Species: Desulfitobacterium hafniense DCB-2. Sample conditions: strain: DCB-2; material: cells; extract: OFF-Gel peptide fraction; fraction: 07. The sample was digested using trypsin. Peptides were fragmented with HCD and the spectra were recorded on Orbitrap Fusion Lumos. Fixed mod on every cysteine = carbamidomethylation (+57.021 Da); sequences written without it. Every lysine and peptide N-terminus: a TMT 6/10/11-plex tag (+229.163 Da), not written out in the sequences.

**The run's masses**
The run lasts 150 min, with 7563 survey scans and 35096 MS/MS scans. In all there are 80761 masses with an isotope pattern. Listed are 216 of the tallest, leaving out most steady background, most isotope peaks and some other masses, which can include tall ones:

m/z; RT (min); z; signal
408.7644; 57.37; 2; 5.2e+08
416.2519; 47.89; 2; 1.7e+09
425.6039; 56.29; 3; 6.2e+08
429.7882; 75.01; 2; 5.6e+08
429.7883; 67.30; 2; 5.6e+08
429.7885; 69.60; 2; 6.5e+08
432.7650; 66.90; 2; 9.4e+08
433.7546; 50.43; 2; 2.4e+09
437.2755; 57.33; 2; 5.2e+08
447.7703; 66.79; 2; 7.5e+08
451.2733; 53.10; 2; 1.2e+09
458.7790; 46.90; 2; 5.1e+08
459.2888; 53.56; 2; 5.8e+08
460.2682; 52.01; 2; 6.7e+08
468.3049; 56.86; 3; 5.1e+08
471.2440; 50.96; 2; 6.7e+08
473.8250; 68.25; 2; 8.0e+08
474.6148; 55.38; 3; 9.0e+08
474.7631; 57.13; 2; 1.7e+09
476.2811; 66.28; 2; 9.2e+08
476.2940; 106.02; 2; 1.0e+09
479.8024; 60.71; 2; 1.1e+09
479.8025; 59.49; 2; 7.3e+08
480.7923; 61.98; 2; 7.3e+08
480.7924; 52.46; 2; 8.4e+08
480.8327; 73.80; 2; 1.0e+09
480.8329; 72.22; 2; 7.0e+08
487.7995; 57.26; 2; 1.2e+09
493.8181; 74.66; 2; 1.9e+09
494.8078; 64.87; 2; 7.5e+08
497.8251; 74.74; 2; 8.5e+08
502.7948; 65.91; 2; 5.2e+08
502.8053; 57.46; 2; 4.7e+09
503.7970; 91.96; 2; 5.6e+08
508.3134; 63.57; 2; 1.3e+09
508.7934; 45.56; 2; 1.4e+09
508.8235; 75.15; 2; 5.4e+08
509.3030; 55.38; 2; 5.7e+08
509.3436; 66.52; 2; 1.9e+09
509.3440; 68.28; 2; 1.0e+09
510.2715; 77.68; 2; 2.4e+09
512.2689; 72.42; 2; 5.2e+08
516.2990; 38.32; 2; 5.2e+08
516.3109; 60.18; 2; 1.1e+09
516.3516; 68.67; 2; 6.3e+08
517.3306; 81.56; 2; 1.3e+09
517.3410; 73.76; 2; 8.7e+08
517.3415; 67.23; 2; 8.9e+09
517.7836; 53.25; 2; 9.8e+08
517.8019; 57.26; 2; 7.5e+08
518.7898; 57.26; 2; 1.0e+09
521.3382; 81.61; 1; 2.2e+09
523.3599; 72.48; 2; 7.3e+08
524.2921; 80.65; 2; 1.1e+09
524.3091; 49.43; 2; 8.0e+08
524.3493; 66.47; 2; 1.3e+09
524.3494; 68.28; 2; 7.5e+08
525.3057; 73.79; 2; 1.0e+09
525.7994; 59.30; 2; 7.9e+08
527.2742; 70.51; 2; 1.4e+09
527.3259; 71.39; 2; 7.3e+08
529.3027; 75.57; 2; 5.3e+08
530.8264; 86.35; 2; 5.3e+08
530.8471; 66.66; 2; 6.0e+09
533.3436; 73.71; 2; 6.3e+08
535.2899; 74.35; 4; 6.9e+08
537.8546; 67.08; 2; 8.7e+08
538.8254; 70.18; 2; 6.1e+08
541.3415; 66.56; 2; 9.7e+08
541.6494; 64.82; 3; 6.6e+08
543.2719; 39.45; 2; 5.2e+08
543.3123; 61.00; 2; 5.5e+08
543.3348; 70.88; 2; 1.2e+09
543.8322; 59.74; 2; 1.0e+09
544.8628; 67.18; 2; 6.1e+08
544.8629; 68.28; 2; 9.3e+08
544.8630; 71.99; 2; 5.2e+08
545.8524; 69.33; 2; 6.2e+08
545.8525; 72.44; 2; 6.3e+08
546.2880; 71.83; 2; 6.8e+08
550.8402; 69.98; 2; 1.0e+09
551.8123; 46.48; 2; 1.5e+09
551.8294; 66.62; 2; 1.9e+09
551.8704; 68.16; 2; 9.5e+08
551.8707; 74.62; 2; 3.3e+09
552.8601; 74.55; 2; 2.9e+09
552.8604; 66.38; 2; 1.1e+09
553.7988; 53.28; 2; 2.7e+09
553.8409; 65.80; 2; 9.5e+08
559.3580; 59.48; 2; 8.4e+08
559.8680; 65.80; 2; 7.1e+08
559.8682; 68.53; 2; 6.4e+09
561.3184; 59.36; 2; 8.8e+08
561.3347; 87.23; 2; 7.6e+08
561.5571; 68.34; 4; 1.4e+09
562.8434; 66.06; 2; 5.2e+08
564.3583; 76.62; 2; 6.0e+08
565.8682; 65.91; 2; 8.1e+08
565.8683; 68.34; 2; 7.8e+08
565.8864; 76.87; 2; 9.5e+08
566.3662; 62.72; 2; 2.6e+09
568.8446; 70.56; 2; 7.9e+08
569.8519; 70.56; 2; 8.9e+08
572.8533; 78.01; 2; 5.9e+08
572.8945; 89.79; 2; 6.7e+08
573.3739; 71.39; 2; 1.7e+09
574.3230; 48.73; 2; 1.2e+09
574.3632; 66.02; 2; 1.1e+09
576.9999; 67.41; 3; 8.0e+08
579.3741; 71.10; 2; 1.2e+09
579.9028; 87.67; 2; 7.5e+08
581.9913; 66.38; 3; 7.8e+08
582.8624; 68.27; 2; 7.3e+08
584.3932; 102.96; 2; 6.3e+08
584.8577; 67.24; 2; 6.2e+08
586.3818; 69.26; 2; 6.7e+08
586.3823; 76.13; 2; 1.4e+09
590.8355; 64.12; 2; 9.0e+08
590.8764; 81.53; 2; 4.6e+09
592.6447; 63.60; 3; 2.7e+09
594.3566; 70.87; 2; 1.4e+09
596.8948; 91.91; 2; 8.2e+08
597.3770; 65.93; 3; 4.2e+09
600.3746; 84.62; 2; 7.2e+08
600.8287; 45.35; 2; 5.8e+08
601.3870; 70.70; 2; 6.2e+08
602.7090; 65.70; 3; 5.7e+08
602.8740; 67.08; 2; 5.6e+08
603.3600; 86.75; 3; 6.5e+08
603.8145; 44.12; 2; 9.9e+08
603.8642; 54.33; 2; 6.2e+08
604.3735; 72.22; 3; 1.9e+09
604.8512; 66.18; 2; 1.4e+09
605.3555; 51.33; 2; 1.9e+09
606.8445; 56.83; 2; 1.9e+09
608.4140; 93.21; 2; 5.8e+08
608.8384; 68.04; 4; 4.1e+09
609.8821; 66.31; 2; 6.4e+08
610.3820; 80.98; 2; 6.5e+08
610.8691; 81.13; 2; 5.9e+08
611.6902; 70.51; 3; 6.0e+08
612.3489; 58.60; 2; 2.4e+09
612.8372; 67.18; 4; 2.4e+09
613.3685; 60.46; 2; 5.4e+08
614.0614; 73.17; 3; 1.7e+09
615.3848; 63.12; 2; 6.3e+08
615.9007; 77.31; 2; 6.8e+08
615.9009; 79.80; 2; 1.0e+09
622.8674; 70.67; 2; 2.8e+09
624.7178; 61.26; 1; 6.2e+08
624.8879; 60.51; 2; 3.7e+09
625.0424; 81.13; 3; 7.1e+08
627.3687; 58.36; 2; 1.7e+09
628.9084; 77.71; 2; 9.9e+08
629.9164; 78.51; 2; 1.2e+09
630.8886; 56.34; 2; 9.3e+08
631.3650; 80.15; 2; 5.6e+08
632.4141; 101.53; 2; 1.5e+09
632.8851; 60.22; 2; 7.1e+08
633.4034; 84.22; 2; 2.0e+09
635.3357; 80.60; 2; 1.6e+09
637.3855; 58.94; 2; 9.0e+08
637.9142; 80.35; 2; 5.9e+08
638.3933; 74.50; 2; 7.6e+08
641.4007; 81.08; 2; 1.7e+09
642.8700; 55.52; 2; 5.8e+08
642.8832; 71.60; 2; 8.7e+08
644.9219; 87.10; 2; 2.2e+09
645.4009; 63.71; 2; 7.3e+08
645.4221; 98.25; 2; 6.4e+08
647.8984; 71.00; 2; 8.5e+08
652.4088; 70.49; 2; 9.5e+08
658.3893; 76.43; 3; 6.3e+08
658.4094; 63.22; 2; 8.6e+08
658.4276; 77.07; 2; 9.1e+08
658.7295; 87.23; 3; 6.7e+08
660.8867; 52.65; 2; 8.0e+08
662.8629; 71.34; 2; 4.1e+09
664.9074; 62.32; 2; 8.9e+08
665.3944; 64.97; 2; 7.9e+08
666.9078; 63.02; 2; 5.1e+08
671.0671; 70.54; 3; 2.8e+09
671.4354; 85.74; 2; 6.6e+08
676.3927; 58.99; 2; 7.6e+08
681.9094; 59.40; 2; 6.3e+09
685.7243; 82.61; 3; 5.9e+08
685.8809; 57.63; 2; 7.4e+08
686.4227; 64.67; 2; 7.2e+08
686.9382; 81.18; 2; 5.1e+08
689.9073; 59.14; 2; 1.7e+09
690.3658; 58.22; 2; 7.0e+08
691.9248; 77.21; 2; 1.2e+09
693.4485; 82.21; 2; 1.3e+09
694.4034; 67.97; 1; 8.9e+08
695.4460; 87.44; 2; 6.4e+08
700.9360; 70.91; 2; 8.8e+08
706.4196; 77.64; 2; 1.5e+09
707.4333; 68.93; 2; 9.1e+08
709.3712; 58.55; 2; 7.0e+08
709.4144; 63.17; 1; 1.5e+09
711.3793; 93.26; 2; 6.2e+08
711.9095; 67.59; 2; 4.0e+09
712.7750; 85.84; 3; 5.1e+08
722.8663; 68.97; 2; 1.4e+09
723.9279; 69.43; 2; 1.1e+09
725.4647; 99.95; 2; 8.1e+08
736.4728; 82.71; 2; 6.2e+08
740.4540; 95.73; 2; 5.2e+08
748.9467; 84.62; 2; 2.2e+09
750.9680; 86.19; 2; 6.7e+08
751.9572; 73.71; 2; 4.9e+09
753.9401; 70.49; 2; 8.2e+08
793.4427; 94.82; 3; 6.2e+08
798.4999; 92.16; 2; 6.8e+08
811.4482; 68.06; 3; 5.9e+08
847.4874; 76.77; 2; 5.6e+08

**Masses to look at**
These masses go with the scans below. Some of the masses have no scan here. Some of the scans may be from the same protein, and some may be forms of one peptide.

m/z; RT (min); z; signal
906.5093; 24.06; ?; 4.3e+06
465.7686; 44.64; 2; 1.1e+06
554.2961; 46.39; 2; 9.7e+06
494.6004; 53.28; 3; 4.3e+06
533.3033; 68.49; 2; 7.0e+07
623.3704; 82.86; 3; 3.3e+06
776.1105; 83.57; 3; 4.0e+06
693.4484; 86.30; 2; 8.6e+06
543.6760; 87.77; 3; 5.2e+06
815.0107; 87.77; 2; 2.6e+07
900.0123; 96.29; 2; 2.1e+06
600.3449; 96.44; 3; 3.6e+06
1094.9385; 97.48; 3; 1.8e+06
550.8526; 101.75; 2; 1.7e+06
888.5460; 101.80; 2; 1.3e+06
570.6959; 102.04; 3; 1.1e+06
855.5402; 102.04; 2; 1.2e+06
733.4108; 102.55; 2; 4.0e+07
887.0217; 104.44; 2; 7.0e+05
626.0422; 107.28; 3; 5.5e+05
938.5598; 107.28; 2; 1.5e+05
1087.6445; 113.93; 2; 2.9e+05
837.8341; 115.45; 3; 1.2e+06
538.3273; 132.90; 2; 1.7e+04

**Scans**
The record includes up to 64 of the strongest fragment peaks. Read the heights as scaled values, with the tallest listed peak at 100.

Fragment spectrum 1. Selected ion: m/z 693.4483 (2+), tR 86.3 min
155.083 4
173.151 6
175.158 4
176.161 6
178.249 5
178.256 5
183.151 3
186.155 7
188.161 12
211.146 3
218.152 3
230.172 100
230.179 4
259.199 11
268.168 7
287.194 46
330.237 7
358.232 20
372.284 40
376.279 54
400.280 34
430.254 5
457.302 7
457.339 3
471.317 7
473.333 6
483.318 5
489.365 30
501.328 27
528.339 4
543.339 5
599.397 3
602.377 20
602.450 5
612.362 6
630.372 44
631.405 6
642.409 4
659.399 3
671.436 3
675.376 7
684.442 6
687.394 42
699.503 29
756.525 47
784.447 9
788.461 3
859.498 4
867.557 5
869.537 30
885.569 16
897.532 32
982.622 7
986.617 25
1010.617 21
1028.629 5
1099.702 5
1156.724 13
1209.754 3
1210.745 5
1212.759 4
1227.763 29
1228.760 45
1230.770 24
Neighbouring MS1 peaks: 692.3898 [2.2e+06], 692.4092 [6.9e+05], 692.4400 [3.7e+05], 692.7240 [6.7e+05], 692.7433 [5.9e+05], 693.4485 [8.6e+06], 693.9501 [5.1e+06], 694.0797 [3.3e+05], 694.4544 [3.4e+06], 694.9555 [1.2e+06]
Hits: {"GITEGPLLK": "confident, 99%"}
Peak annotations: 376.28 [y1], 489.37 [y2], 602.45 [y3], 699.50 [y4], 756.53 [y5], 885.57 [y6], 986.62 [y7], 1099.70 [y8], 287.19 [b1], 400.28 [b2], 501.33 [b3], 630.37 [b4], 687.39 [b5], 784.45 [b6], 897.53 [b7], 1010.62 [b8], 867.56 [y6-H2O], 483.32 [b3-H2O], 612.36 [b4-H2O], 259.20 [a1], 372.28 [a2], 473.33 [a3], 602.38 [a4], 659.40 [a5], 869.54 [a7], 982.62 [a8], 684.44 [p-H2O²⁺], 155.08 [int GP], 183.15 [int PL-CO], 211.15 [int PL], 268.17 [int GPL], 230.17 [tag ion]

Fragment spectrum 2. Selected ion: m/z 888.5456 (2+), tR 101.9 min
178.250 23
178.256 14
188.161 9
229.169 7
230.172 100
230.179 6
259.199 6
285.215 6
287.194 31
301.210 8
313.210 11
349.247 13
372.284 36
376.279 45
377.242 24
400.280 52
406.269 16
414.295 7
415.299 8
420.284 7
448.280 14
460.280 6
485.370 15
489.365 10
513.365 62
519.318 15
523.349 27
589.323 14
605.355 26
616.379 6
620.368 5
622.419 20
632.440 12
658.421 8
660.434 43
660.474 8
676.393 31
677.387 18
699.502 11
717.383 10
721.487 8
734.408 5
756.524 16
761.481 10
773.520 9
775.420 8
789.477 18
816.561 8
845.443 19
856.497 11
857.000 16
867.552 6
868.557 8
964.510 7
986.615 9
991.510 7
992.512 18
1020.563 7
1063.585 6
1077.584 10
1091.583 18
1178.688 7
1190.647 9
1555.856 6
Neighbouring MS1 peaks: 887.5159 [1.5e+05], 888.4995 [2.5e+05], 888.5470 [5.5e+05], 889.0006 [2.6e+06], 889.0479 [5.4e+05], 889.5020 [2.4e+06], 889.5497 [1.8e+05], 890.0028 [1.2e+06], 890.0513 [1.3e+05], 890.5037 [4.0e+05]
Relative to scan 1, this peptide measures about 390.19 Da heavier. Recurring here: scan 1's y1, y2, y4, y5 and y7. Shifted by that mass: that scan's b1 to 677.39 (b5 here), b4 to 1020.56 (b8 here), b5 to 1077.58 (b9 here).
Hits: {"FAATGITEGPLLK": "confident, 99%"}
Peak annotations: 376.28 [y1], 489.37 [y2], 699.50 [y4], 756.52 [y5], 986.62 [y7], 377.24 [b1], 448.28 [b2], 519.32 [b3], 620.37 [b4], 677.39 [b5], 1020.56 [b8], 1077.58 [b9], 867.55 [y6-H2O], 349.25 [a1], 420.28 [a2], 230.17 [tag ion]

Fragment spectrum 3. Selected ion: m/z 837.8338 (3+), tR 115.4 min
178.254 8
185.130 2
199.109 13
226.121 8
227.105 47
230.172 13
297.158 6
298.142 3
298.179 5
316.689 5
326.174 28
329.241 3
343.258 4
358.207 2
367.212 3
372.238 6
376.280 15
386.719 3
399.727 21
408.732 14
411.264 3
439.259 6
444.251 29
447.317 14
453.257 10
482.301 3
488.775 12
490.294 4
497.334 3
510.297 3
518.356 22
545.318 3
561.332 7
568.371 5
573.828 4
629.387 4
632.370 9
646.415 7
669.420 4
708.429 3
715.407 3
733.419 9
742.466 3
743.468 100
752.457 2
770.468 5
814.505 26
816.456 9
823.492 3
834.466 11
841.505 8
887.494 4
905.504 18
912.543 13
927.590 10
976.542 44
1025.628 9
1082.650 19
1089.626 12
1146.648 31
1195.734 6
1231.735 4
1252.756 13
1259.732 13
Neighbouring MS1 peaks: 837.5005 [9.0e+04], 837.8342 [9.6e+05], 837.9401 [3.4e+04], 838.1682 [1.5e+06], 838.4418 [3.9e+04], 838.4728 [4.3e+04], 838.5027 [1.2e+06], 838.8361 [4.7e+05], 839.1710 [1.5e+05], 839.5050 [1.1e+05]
Hits: {"LM[Oxidation]AATTAALGLPEVLAPQAAK": "confident, 99%"}
Peak annotations: 376.28 [y1], 447.32 [y2], 518.36 [y3], 646.42 [y4], 743.47 [y5], 372.24 [y5²⁺], 814.51 [y6], 927.59 [y7], 1252.76 [y10], 343.26 [b1], 490.29 [b2], 561.33 [b3], 632.37 [b4], 733.42 [b5], 834.47 [b6], 905.50 [b7], 976.54 [b8], 1089.63 [b9], 1146.65 [b10], 1259.73 [b11], 629.39 [y4-NH3], 497.33 [b3-CH4SO], 568.37 [b4-CH4SO], 669.42 [b5-CH4SO], 715.41 [b5-H2O], 770.47 [b6-CH4SO], 816.46 [b6-H2O], 841.51 [b7-CH4SO], 887.49 [b7-H2O], 912.54 [b8-CH4SO], 1025.63 [b9-CH4SO], 1082.65 [b10-CH4SO], 1195.73 [b11-CH4SO], 1231.74 [a11], 185.13 [int AL], 199.11 [int PE-CO], 226.12 [int PQ], 227.11 [int PE], 297.16 [int APQ], 326.17 [int PEV], 439.26 [int LPEV], 510.30 [int PEVLA], 230.17 [tag ion]

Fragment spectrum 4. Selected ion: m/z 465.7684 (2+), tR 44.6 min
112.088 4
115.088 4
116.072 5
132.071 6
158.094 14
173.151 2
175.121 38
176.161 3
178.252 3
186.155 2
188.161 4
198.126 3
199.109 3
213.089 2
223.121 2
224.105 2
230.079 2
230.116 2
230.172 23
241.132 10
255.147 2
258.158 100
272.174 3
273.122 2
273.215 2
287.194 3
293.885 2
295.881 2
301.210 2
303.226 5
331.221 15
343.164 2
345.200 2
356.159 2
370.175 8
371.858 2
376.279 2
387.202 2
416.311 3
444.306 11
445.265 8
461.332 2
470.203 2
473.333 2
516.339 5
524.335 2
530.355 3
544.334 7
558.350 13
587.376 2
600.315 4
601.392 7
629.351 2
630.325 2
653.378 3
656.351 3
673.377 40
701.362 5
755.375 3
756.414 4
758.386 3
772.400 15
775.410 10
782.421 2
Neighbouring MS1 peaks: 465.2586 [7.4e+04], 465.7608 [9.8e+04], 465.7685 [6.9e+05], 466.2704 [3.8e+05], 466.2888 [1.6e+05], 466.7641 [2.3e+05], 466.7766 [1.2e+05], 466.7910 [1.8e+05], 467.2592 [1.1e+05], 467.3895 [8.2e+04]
Hits: {"GGSLDPR": "fairly confident, 85%"}
Peak annotations: 175.12 [y1], 272.17 [y2], 387.20 [y3], 287.19 [b1], 544.33 [b4], 756.41 [b6], 158.09 [y1-NH3], 255.15 [y2-NH3], 370.18 [y3-NH3], 516.34 [a4], 112.09 [immonium R-NH3], 230.17 [tag ion]

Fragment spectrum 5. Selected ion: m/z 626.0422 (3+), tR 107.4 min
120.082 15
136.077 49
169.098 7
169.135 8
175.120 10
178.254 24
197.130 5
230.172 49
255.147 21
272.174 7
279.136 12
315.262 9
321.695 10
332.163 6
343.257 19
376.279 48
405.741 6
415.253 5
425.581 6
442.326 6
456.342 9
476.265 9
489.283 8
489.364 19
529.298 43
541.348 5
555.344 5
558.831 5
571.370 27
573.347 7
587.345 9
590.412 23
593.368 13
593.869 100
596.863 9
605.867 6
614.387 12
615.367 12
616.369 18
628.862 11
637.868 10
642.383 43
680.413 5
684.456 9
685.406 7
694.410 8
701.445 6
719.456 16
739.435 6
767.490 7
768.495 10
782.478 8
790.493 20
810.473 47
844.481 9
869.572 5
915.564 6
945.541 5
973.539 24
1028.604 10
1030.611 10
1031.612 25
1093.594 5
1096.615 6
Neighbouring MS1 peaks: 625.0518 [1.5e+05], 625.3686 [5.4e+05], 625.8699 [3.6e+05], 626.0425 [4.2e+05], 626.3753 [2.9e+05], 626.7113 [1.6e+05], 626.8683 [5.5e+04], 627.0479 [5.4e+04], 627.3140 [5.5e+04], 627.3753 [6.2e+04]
Hits: {"ANNLPAYIAETIK": "confident, 99%"}
Peak annotations: 376.28 [y1], 489.36 [y2], 590.41 [y3], 719.46 [y4], 790.49 [y5], 415.25 [b2], 529.30 [b3], 642.38 [b4], 739.44 [b5], 810.47 [b6], 973.54 [b7], 701.45 [y4-H2O], 614.39 [a4], 782.48 [a6], 945.54 [a7], 332.16 [int PAY], 136.08 [immonium Y], 230.17 [tag ion]

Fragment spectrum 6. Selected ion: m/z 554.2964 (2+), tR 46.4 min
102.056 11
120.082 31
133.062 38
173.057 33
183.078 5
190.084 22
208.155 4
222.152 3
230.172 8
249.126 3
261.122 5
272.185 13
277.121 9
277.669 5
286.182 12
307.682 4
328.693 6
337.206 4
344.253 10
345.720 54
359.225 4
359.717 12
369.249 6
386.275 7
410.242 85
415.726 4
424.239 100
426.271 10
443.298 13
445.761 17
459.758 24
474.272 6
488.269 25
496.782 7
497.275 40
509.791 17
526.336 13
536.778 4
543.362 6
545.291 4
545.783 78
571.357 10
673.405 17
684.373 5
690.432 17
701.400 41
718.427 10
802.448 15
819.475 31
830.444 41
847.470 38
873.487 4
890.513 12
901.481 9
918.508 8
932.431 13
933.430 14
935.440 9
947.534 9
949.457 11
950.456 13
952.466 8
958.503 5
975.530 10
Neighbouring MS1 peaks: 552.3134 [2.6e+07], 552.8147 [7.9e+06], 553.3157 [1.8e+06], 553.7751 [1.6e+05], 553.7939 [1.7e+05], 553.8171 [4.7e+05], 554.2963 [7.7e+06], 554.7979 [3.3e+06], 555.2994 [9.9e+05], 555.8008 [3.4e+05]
Hits: {"RGQFEAGN": "confident, 99%"}
Peak annotations: 133.06 [y1], 190.08 [y2], 261.12 [y3], 386.28 [b1], 443.30 [b2], 571.36 [b3], 718.43 [b4], 359.72 [b4²⁺], 847.47 [b5], 424.24 [b5²⁺], 918.51 [b6], 459.76 [b6²⁺], 975.53 [b7], 488.27 [b7²⁺], 173.06 [y2-NH3], 426.27 [b2-NH3], 701.40 [b4-NH3], 830.44 [b5-NH3], 415.73 [b5-NH3²⁺], 901.48 [b6-NH3], 958.50 [b7-NH3], 543.36 [a3], 690.43 [a4], 819.48 [a5], 890.51 [a6], 947.53 [a7], 545.29 [p-H2O²⁺], 545.78 [p-NH3²⁺], 249.13 [int FE-CO], 277.12 [int FE], 102.06 [immonium E], 120.08 [immonium F], 230.17 [tag ion]

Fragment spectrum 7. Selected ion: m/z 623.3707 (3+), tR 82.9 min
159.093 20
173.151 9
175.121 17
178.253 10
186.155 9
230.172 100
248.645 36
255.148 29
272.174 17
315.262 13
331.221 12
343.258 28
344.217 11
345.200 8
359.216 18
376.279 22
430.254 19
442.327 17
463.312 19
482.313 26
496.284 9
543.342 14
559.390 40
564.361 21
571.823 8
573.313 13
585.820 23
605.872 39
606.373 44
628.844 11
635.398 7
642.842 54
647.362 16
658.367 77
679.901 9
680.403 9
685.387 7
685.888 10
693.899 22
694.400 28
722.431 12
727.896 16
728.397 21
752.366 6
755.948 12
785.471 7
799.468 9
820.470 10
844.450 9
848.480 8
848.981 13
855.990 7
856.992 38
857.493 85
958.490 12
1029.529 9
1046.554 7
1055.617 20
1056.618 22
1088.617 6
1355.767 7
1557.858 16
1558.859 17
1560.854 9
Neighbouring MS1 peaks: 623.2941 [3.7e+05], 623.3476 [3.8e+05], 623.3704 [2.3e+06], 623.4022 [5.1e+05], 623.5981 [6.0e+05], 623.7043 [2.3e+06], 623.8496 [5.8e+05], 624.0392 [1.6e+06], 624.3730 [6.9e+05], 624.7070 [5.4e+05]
Hits: {"EALDWNAKPIPR": "confident, 99%"}
Peak annotations: 175.12 [y1], 272.17 [y2], 482.31 [y4], 605.87 [y8²⁺], 359.22 [b1], 430.25 [b2], 543.34 [b3], 658.37 [b4], 844.45 [b5], 958.49 [b6], 1029.53 [b7], 693.90 [b8²⁺], 255.15 [y2-NH3], 685.39 [b8-NH3²⁺], 331.22 [a1], 159.09 [immonium W], 230.17 [tag ion], 606.37 [y8²⁺ M+1], 685.89 [b8-NH3²⁺ M+1], 694.40 [b8²⁺ M+1]

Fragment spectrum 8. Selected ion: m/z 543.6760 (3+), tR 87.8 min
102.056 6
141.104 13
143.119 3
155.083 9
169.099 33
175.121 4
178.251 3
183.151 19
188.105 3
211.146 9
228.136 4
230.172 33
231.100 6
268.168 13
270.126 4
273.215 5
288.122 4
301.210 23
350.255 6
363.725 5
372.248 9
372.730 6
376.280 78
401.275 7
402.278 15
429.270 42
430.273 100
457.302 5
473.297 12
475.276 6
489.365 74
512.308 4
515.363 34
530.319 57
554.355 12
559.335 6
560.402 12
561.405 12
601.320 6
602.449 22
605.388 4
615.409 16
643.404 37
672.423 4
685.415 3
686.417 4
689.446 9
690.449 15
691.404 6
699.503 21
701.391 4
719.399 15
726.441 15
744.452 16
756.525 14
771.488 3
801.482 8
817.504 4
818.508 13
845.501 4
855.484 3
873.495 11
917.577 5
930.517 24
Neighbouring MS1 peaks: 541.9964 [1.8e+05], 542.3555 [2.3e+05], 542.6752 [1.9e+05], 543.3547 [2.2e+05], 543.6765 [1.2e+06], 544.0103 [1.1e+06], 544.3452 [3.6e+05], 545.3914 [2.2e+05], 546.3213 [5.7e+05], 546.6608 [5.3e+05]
Against scan 2, this peptide measures about 147.07 Da lighter. Shared peaks include that scan's y1, y2, y4 and y5. Shifted by that mass: scan 2's b2 to 301.21 (b1 here), b3 to 372.25 (b2 here), b4 to 473.30 (b3 here), b5 to 530.32 (b4 here), b8 to 873.50 (b7 here).
Hits: {"AATGITEGPLLK": "confident, 99%"}
Peak annotations: 376.28 [y1], 489.37 [y2], 602.45 [y3], 699.50 [y4], 350.26 [y4²⁺], 756.53 [y5], 301.21 [b1], 372.25 [b2], 473.30 [b3], 530.32 [b4], 643.40 [b5], 744.45 [b6], 873.50 [b7], 930.52 [b8], 512.31 [b4-H2O], 726.44 [b6-H2O], 855.48 [b7-H2O], 273.22 [a1], 615.41 [a5], 845.50 [a7], 155.08 [int GP], 183.15 [int PL-CO], 211.15 [int PL], 231.10 [int TE], 268.17 [int GPL], 288.12 [int TEG], 102.06 [immonium E], 230.17 [tag ion]

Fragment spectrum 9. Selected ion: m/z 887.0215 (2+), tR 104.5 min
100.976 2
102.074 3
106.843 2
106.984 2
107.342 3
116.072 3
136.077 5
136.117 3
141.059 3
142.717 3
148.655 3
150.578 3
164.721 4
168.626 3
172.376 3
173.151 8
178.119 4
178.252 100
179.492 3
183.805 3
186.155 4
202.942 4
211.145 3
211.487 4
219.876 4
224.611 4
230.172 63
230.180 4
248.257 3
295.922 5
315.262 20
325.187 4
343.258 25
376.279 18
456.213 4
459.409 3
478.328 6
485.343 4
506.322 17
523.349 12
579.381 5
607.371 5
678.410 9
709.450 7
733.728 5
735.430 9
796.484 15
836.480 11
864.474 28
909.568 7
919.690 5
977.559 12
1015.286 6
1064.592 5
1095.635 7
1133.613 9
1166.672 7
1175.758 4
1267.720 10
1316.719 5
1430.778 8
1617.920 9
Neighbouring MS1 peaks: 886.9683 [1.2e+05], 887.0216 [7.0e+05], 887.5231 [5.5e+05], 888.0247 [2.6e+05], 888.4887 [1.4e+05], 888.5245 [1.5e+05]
Hits: {"LYTAGEISSVFK": "confident, 99%"}
Peak annotations: 376.28 [y1], 523.35 [y2], 709.45 [y4], 796.48 [y5], 909.57 [y6], 1095.64 [y8], 1166.67 [y9], 1267.72 [y10], 1430.78 [y11], 343.26 [b1], 506.32 [b2], 607.37 [b3], 678.41 [b4], 735.43 [b5], 864.47 [b6], 977.56 [b7], 1064.59 [b8], 1133.61 [b9-H2O], 315.26 [a1], 478.33 [a2], 579.38 [a3], 836.48 [a6], 136.08 [immonium Y], 230.17 [tag ion]

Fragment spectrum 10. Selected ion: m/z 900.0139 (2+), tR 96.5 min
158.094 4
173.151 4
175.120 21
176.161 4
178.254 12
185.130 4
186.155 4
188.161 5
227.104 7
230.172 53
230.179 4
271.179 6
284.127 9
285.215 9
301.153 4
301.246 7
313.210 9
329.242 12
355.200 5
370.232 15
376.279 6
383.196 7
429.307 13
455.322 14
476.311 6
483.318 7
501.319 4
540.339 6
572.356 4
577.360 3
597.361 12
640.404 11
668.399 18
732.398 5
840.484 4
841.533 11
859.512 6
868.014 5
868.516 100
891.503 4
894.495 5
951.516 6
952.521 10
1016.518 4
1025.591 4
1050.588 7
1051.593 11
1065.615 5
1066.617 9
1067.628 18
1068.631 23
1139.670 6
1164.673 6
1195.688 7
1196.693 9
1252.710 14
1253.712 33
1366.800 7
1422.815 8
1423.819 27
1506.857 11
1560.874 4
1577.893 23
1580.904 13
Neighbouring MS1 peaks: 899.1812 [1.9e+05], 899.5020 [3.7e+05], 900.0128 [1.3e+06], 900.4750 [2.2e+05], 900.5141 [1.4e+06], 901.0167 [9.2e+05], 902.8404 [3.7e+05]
Hits: {"M[Oxidation]GIGGAPEGVLAAAALR": "confident, 99%"}
Peak annotations: 175.12 [y1], 501.32 [y5], 572.36 [y6], 841.53 [y9], 1067.63 [y11], 1195.69 [y13], 1252.71 [y14], 1422.82 [y16], 732.40 [b6], 158.09 [y1-NH3], 271.18 [y2-NH3], 370.23 [b2-CH4SO], 483.32 [b3-CH4SO], 540.34 [b4-CH4SO], 597.36 [b5-CH4SO], 668.40 [b6-CH4SO], 894.50 [b8-CH4SO], 951.52 [b9-CH4SO], 1050.59 [b10-CH4SO], 868.01 [p-CH4SO²⁺], 891.50 [p-NH3²⁺], 230.17 [tag ion], 1068.63 [y11 M+1], 1196.69 [y13 M+1]

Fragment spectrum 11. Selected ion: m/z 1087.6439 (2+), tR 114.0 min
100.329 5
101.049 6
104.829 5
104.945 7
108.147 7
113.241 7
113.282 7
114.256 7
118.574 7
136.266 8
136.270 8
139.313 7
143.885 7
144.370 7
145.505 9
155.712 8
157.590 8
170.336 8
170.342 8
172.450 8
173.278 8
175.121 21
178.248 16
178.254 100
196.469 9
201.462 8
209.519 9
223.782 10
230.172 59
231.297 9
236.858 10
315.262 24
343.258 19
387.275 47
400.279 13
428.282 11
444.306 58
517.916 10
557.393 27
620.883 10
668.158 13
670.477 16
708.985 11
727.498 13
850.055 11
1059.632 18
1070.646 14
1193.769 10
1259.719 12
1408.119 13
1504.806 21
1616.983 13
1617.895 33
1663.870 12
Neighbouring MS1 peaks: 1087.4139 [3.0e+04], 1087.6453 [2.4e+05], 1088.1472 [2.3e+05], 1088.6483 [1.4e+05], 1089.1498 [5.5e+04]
Hits: {"LTILGSTGSIGTQTLDIVR": "confident, 99%"}
Peak annotations: 175.12 [y1], 387.28 [y3], 1504.81 [y15], 1617.90 [y16], 343.26 [b1], 444.31 [b2], 557.39 [b3], 670.48 [b4], 727.50 [b5], 1059.63 [b9], 315.26 [a1], 230.17 [tag ion]

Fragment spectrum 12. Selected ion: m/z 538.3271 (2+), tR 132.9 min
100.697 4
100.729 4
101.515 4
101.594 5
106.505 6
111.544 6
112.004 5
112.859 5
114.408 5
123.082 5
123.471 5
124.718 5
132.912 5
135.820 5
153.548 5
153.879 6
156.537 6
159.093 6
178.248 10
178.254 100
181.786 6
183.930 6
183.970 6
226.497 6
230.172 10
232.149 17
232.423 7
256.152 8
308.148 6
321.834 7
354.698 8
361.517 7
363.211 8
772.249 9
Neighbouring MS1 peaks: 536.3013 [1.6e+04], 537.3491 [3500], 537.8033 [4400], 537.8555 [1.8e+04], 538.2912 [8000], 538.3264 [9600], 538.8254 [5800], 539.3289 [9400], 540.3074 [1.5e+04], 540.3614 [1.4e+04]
Hits: unidentified

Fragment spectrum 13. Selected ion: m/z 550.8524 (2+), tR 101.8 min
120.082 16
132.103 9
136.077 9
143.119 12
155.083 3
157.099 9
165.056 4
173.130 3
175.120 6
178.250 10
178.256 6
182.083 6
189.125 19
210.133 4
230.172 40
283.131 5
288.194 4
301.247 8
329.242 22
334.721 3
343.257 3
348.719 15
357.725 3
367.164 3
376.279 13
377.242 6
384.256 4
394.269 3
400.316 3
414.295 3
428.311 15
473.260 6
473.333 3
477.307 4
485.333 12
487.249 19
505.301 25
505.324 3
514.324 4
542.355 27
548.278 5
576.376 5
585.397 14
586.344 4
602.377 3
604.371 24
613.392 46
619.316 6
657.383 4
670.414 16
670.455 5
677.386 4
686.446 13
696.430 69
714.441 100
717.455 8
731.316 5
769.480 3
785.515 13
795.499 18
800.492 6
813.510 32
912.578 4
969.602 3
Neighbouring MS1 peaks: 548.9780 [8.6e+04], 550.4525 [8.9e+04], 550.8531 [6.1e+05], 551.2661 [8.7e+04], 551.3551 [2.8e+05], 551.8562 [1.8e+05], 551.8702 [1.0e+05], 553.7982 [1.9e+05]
Hits: {"VVGGATVVGL": "confident, 99%"}
Peak annotations: 132.10 [y1], 189.13 [y2], 288.19 [y3], 329.24 [b1], 428.31 [b2], 485.33 [b3], 542.36 [b4], 613.39 [b5], 714.44 [b6], 813.51 [b7], 912.58 [b8], 969.60 [b9], 696.43 [b6-H2O], 795.50 [b7-H2O], 301.25 [a1], 400.32 [a2], 585.40 [a5], 686.45 [a6], 785.52 [a7], 157.10 [int VG], 230.17 [tag ion]

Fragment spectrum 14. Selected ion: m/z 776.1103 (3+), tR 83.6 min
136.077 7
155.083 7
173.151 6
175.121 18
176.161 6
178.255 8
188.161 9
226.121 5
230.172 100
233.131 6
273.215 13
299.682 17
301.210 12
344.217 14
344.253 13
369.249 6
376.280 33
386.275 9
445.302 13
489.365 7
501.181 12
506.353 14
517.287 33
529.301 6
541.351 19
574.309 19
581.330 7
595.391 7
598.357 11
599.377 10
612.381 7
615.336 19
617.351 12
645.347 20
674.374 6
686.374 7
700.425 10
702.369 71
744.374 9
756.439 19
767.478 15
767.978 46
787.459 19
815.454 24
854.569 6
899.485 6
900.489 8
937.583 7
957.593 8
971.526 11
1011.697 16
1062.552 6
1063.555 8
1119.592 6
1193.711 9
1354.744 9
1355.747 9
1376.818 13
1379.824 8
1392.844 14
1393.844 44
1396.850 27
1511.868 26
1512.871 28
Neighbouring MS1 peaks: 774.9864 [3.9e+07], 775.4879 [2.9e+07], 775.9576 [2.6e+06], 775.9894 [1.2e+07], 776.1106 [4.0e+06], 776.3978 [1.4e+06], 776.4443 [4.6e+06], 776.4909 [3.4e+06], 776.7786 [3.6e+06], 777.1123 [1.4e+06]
Hits: {"ATDGAGIPGACDIKPIGVR": "confident, 99%"}
Peak annotations: 175.12 [y1], 541.35 [y5], 1011.70 [y7], 506.35 [y7²⁺], 1511.87 [y12], 756.44 [y12²⁺], 301.21 [b1], 517.29 [b3], 574.31 [b4], 645.35 [b5], 702.37 [b6], 815.45 [b7], 273.22 [a1], 617.35 [a5], 674.37 [a6], 787.46 [a7], 226.12 [int PGA], 501.18 [int PGACD], 230.17 [tag ion], 1512.87 [y12 M+1]

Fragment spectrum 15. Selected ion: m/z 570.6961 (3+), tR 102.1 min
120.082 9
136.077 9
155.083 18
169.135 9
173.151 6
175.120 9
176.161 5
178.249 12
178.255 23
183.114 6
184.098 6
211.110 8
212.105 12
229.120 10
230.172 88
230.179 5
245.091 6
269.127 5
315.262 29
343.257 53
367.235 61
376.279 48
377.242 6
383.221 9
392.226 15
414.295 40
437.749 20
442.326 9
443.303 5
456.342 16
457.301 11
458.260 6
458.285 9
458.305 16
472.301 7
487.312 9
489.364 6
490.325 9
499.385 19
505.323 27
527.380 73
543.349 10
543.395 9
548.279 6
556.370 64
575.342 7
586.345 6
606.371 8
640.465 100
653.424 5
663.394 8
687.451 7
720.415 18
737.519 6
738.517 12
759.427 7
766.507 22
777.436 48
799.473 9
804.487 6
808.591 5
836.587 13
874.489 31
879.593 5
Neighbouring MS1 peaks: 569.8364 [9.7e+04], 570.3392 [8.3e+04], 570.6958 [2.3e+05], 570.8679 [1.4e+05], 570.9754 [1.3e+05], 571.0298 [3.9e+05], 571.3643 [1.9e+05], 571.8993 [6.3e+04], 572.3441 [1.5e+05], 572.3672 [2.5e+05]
Hits: {"LAILPVPGGGTEK": "confident, 99%"}
Peak annotations: 376.28 [y1], 505.32 [y2], 606.37 [y3], 663.39 [y4], 720.42 [y5], 777.44 [y6], 874.49 [y7], 437.75 [y7²⁺], 343.26 [b1], 414.30 [b2], 527.38 [b3], 640.47 [b4], 737.52 [b5], 836.59 [b6], 487.31 [y2-H2O], 759.43 [y6-H2O], 315.26 [a1], 499.39 [a3], 808.59 [a6], 155.08 [int PG], 212.11 [int PGG], 269.13 [int PGGG], 230.17 [tag ion]

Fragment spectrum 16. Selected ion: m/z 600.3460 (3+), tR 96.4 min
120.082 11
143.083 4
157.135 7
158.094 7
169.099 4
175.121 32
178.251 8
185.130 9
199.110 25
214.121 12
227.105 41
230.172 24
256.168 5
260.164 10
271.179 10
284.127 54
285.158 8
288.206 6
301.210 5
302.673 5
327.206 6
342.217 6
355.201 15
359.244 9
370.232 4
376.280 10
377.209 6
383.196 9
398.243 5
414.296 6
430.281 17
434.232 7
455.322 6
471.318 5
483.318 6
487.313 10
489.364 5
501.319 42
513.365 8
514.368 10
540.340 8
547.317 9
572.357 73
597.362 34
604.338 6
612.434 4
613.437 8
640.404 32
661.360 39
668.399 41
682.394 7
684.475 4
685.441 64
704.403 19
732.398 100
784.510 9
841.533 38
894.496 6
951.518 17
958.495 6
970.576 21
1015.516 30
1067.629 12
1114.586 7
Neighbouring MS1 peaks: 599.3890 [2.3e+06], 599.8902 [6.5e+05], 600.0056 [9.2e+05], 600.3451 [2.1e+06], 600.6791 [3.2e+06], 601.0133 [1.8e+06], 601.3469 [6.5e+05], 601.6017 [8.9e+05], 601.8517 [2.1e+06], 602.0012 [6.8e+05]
Same neutral mass as scan 10, at another charge and at about the same time. Shared peaks include that scan's b6, y1, y5, y6, y9 and y11.
Hits: {"M[Oxidation]GIGGAPEGVLAAAALR": "confident, 99%"}
Peak annotations: 175.12 [y1], 288.21 [y2], 359.24 [y3], 430.28 [y4], 501.32 [y5], 572.36 [y6], 685.44 [y7], 784.51 [y8], 841.53 [y9], 970.58 [y10], 1067.63 [y11], 377.21 [b1], 434.23 [b2], 547.32 [b3], 604.34 [b4], 661.36 [b5], 732.40 [b6], 958.50 [b8], 1015.52 [b9], 1114.59 [b10], 158.09 [y1-NH3], 271.18 [y2-NH3], 342.22 [y3-NH3], 370.23 [b2-CH4SO], 483.32 [b3-CH4SO], 540.34 [b4-CH4SO], 597.36 [b5-CH4SO], 668.40 [b6-CH4SO], 894.50 [b8-CH4SO], 951.52 [b9-CH4SO], 704.40 [a6], 143.08 [int AA], 157.14 [int LA-CO], 169.10 [int AP], 185.13 [int LA], 199.11 [int PE-CO], 214.12 [int AAA], 227.11 [int PE], 256.17 [int LAA], 284.13 [int PEG], 285.16 [int GIGG], 327.21 [int LAAA], 383.20 [int PEGV], 230.17 [tag ion]

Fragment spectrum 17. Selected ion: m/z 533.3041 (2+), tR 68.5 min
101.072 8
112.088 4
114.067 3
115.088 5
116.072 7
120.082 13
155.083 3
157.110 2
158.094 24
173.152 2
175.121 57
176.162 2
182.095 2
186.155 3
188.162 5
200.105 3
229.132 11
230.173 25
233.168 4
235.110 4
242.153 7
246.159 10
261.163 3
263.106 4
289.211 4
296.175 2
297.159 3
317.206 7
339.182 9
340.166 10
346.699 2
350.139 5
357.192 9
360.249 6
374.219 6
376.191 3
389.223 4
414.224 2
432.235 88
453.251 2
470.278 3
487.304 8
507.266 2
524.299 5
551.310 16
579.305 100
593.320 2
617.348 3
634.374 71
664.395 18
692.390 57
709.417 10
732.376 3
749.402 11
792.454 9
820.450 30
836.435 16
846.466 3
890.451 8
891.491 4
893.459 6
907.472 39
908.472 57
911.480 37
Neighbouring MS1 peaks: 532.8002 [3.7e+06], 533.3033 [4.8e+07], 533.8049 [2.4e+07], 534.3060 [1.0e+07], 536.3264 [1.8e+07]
Hits: {"SDFLQAR": "confident, 99%"}
Peak annotations: 175.12 [y1], 246.16 [y2], 374.22 [y3], 487.30 [y4], 634.37 [y5], 749.40 [y6], 317.21 [b1], 432.24 [b2], 579.31 [b3], 692.39 [b4], 820.45 [b5], 891.49 [b6], 157.11 [y1-H2O], 158.09 [y1-NH3], 229.13 [y2-NH3], 357.19 [y3-NH3], 470.28 [y4-NH3], 617.35 [y5-NH3], 732.38 [y6-NH3], 414.22 [b2-H2O], 289.21 [a1], 551.31 [a3], 664.40 [a4], 792.45 [a5], 524.30 [p-H2O²⁺], 200.11 [int QA], 233.17 [int FL-CO], 235.11 [int DF-CO], 242.15 [int LQ], 261.16 [int FL], 263.11 [int DF], 376.19 [int DFL], 389.22 [int FLQ], 101.07 [immonium Q], 112.09 [immonium R-NH3], 120.08 [immonium F], 230.17 [tag ion]

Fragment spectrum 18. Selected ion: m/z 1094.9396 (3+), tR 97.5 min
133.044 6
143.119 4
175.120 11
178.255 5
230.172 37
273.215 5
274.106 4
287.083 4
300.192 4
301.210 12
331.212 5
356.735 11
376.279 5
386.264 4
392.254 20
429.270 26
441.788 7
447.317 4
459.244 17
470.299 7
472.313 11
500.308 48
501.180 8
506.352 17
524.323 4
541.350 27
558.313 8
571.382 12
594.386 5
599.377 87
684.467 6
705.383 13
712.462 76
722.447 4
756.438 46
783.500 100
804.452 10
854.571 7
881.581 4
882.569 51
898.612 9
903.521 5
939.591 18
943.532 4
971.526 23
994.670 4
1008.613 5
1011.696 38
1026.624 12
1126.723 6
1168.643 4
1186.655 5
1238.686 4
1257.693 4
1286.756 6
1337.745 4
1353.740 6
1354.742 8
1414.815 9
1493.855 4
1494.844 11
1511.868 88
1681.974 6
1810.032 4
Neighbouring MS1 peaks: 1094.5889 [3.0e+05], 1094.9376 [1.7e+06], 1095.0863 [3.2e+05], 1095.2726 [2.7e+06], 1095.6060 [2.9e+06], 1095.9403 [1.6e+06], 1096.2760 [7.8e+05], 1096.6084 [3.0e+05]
Against scan 14, the neutral mass is about 956.49 Da heavier. The peaks in common include that scan's b1, y1, y5, y7, y7²⁺, y12 and y12²⁺.
Hits: {"AQAVIAVGSCATDGAGIPGACDIKPIGVR": "confident, 99%"}
Peak annotations: 175.12 [y1], 331.21 [y3], 541.35 [y5], 898.61 [y6], 1011.70 [y7], 506.35 [y7²⁺], 1126.72 [y8], 1286.76 [y9], 1414.82 [y11], 1511.87 [y12], 756.44 [y12²⁺], 1681.97 [y14], 1810.03 [y16], 301.21 [b1], 429.27 [b2], 500.31 [b3], 599.38 [b4], 712.46 [b5], 783.50 [b6], 882.57 [b7], 939.59 [b8], 1026.62 [b9], 1186.66 [b10], 1257.69 [b11], 524.32 [y5-NH3], 881.58 [y6-NH3], 994.67 [y7-NH3], 1493.86 [y12-H2O], 1494.84 [y12-NH3], 1008.61 [b9-H2O], 1168.64 [b10-H2O], 273.22 [a1], 472.31 [a3], 571.38 [a4], 684.47 [a5], 854.57 [a7], 274.11 [int TDG], 501.18 [int PGACD], 133.04 [immonium C(cam)], 230.17 [tag ion]

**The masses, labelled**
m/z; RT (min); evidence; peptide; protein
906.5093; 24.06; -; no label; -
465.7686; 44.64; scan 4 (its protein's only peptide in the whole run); GGSLDPR; ABC transporter related (B8FPT2) (rests on one peptide)
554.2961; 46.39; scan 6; RGQFEAGN; Hydrogenase (NiFe) small subunit HydA (B8FWF7)
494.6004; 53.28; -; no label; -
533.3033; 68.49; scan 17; SDFLQAR; Hydrogenase (NiFe) small subunit HydA (B8FWF7)
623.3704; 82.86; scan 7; EALDWNAKPIPR; Fumarate reductase/succinate dehydrogenase flavoprotein domain protein (B8FUF1)
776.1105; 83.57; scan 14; ATDGAGIPGACDIKPIGVR; Hydrogenase (NiFe) small subunit HydA (B8FWF7)
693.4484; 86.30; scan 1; GITEGPLLK; Fructose-1,6-bisphosphatase (B8FZ80)
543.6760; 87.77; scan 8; AATGITEGPLLK; Fructose-1,6-bisphosphatase (B8FZ80)
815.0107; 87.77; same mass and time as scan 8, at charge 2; AATGITEGPLLK; Fructose-1,6-bisphosphatase (B8FZ80)
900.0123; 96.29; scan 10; M[Oxidation]GIGGAPEGVLAAAALR; Fructose-1,6-bisphosphatase (B8FZ80)
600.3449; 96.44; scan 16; M[Oxidation]GIGGAPEGVLAAAALR; Fructose-1,6-bisphosphatase (B8FZ80)
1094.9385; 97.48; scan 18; AQAVIAVGSCATDGAGIPGACDIKPIGVR; Hydrogenase (NiFe) small subunit HydA (B8FWF7)
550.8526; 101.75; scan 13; VVGGATVVGL; Hydrogenase (NiFe) small subunit HydA (B8FWF7)
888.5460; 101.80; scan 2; FAATGITEGPLLK; Fructose-1,6-bisphosphatase (B8FZ80)
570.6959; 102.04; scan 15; LAILPVPGGGTEK; Pyruvate phosphate dikinase PEP/pyruvate-binding (B8FZV3)
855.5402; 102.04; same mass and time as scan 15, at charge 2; LAILPVPGGGTEK; Pyruvate phosphate dikinase PEP/pyruvate-binding (B8FZV3)
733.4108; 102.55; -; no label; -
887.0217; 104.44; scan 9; LYTAGEISSVFK; Fumarate reductase/succinate dehydrogenase flavoprotein domain protein (B8FUF1)
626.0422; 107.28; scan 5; ANNLPAYIAETIK; Pyruvate phosphate dikinase PEP/pyruvate-binding (B8FZV3)
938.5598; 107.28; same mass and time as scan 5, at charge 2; ANNLPAYIAETIK; Pyruvate phosphate dikinase PEP/pyruvate-binding (B8FZV3)
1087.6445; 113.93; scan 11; LTILGSTGSIGTQTLDIVR; dxr
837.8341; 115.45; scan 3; LM[Oxidation]AATTAALGLPEVLAPQAAK; Hydrogenase (NiFe) small subunit HydA (B8FWF7)
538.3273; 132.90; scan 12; no label; -

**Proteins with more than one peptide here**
- Scans 1, 2, 8, 10 and 16: 4 peptides of Fructose-1,6-bisphosphatase (Dhaf_4837, B8FZ80). These scans cover residues 212-228 and 274-286 of its 330 residues.
- Scans 3, 6, 13, 14, 17 and 18: 6 peptides of Hydrogenase (NiFe) small subunit HydA (Dhaf_2743, B8FWF7). These scans cover residues 4-10, 20-40, 146-174, 236-243 and 329-338 of its 362 residues.
- Scans 5 and 15: 2 peptides of Pyruvate phosphate dikinase PEP/pyruvate-binding (Dhaf_1117, B8FZV3). These scans cover residues 54-66 and 244-256 of its 891 residues.
- Scans 7 and 9: 2 peptides of Fumarate reductase/succinate dehydrogenase flavoprotein domain protein (Dhaf_2538, B8FUF1). These scans cover residues 543-566 of its 596 residues.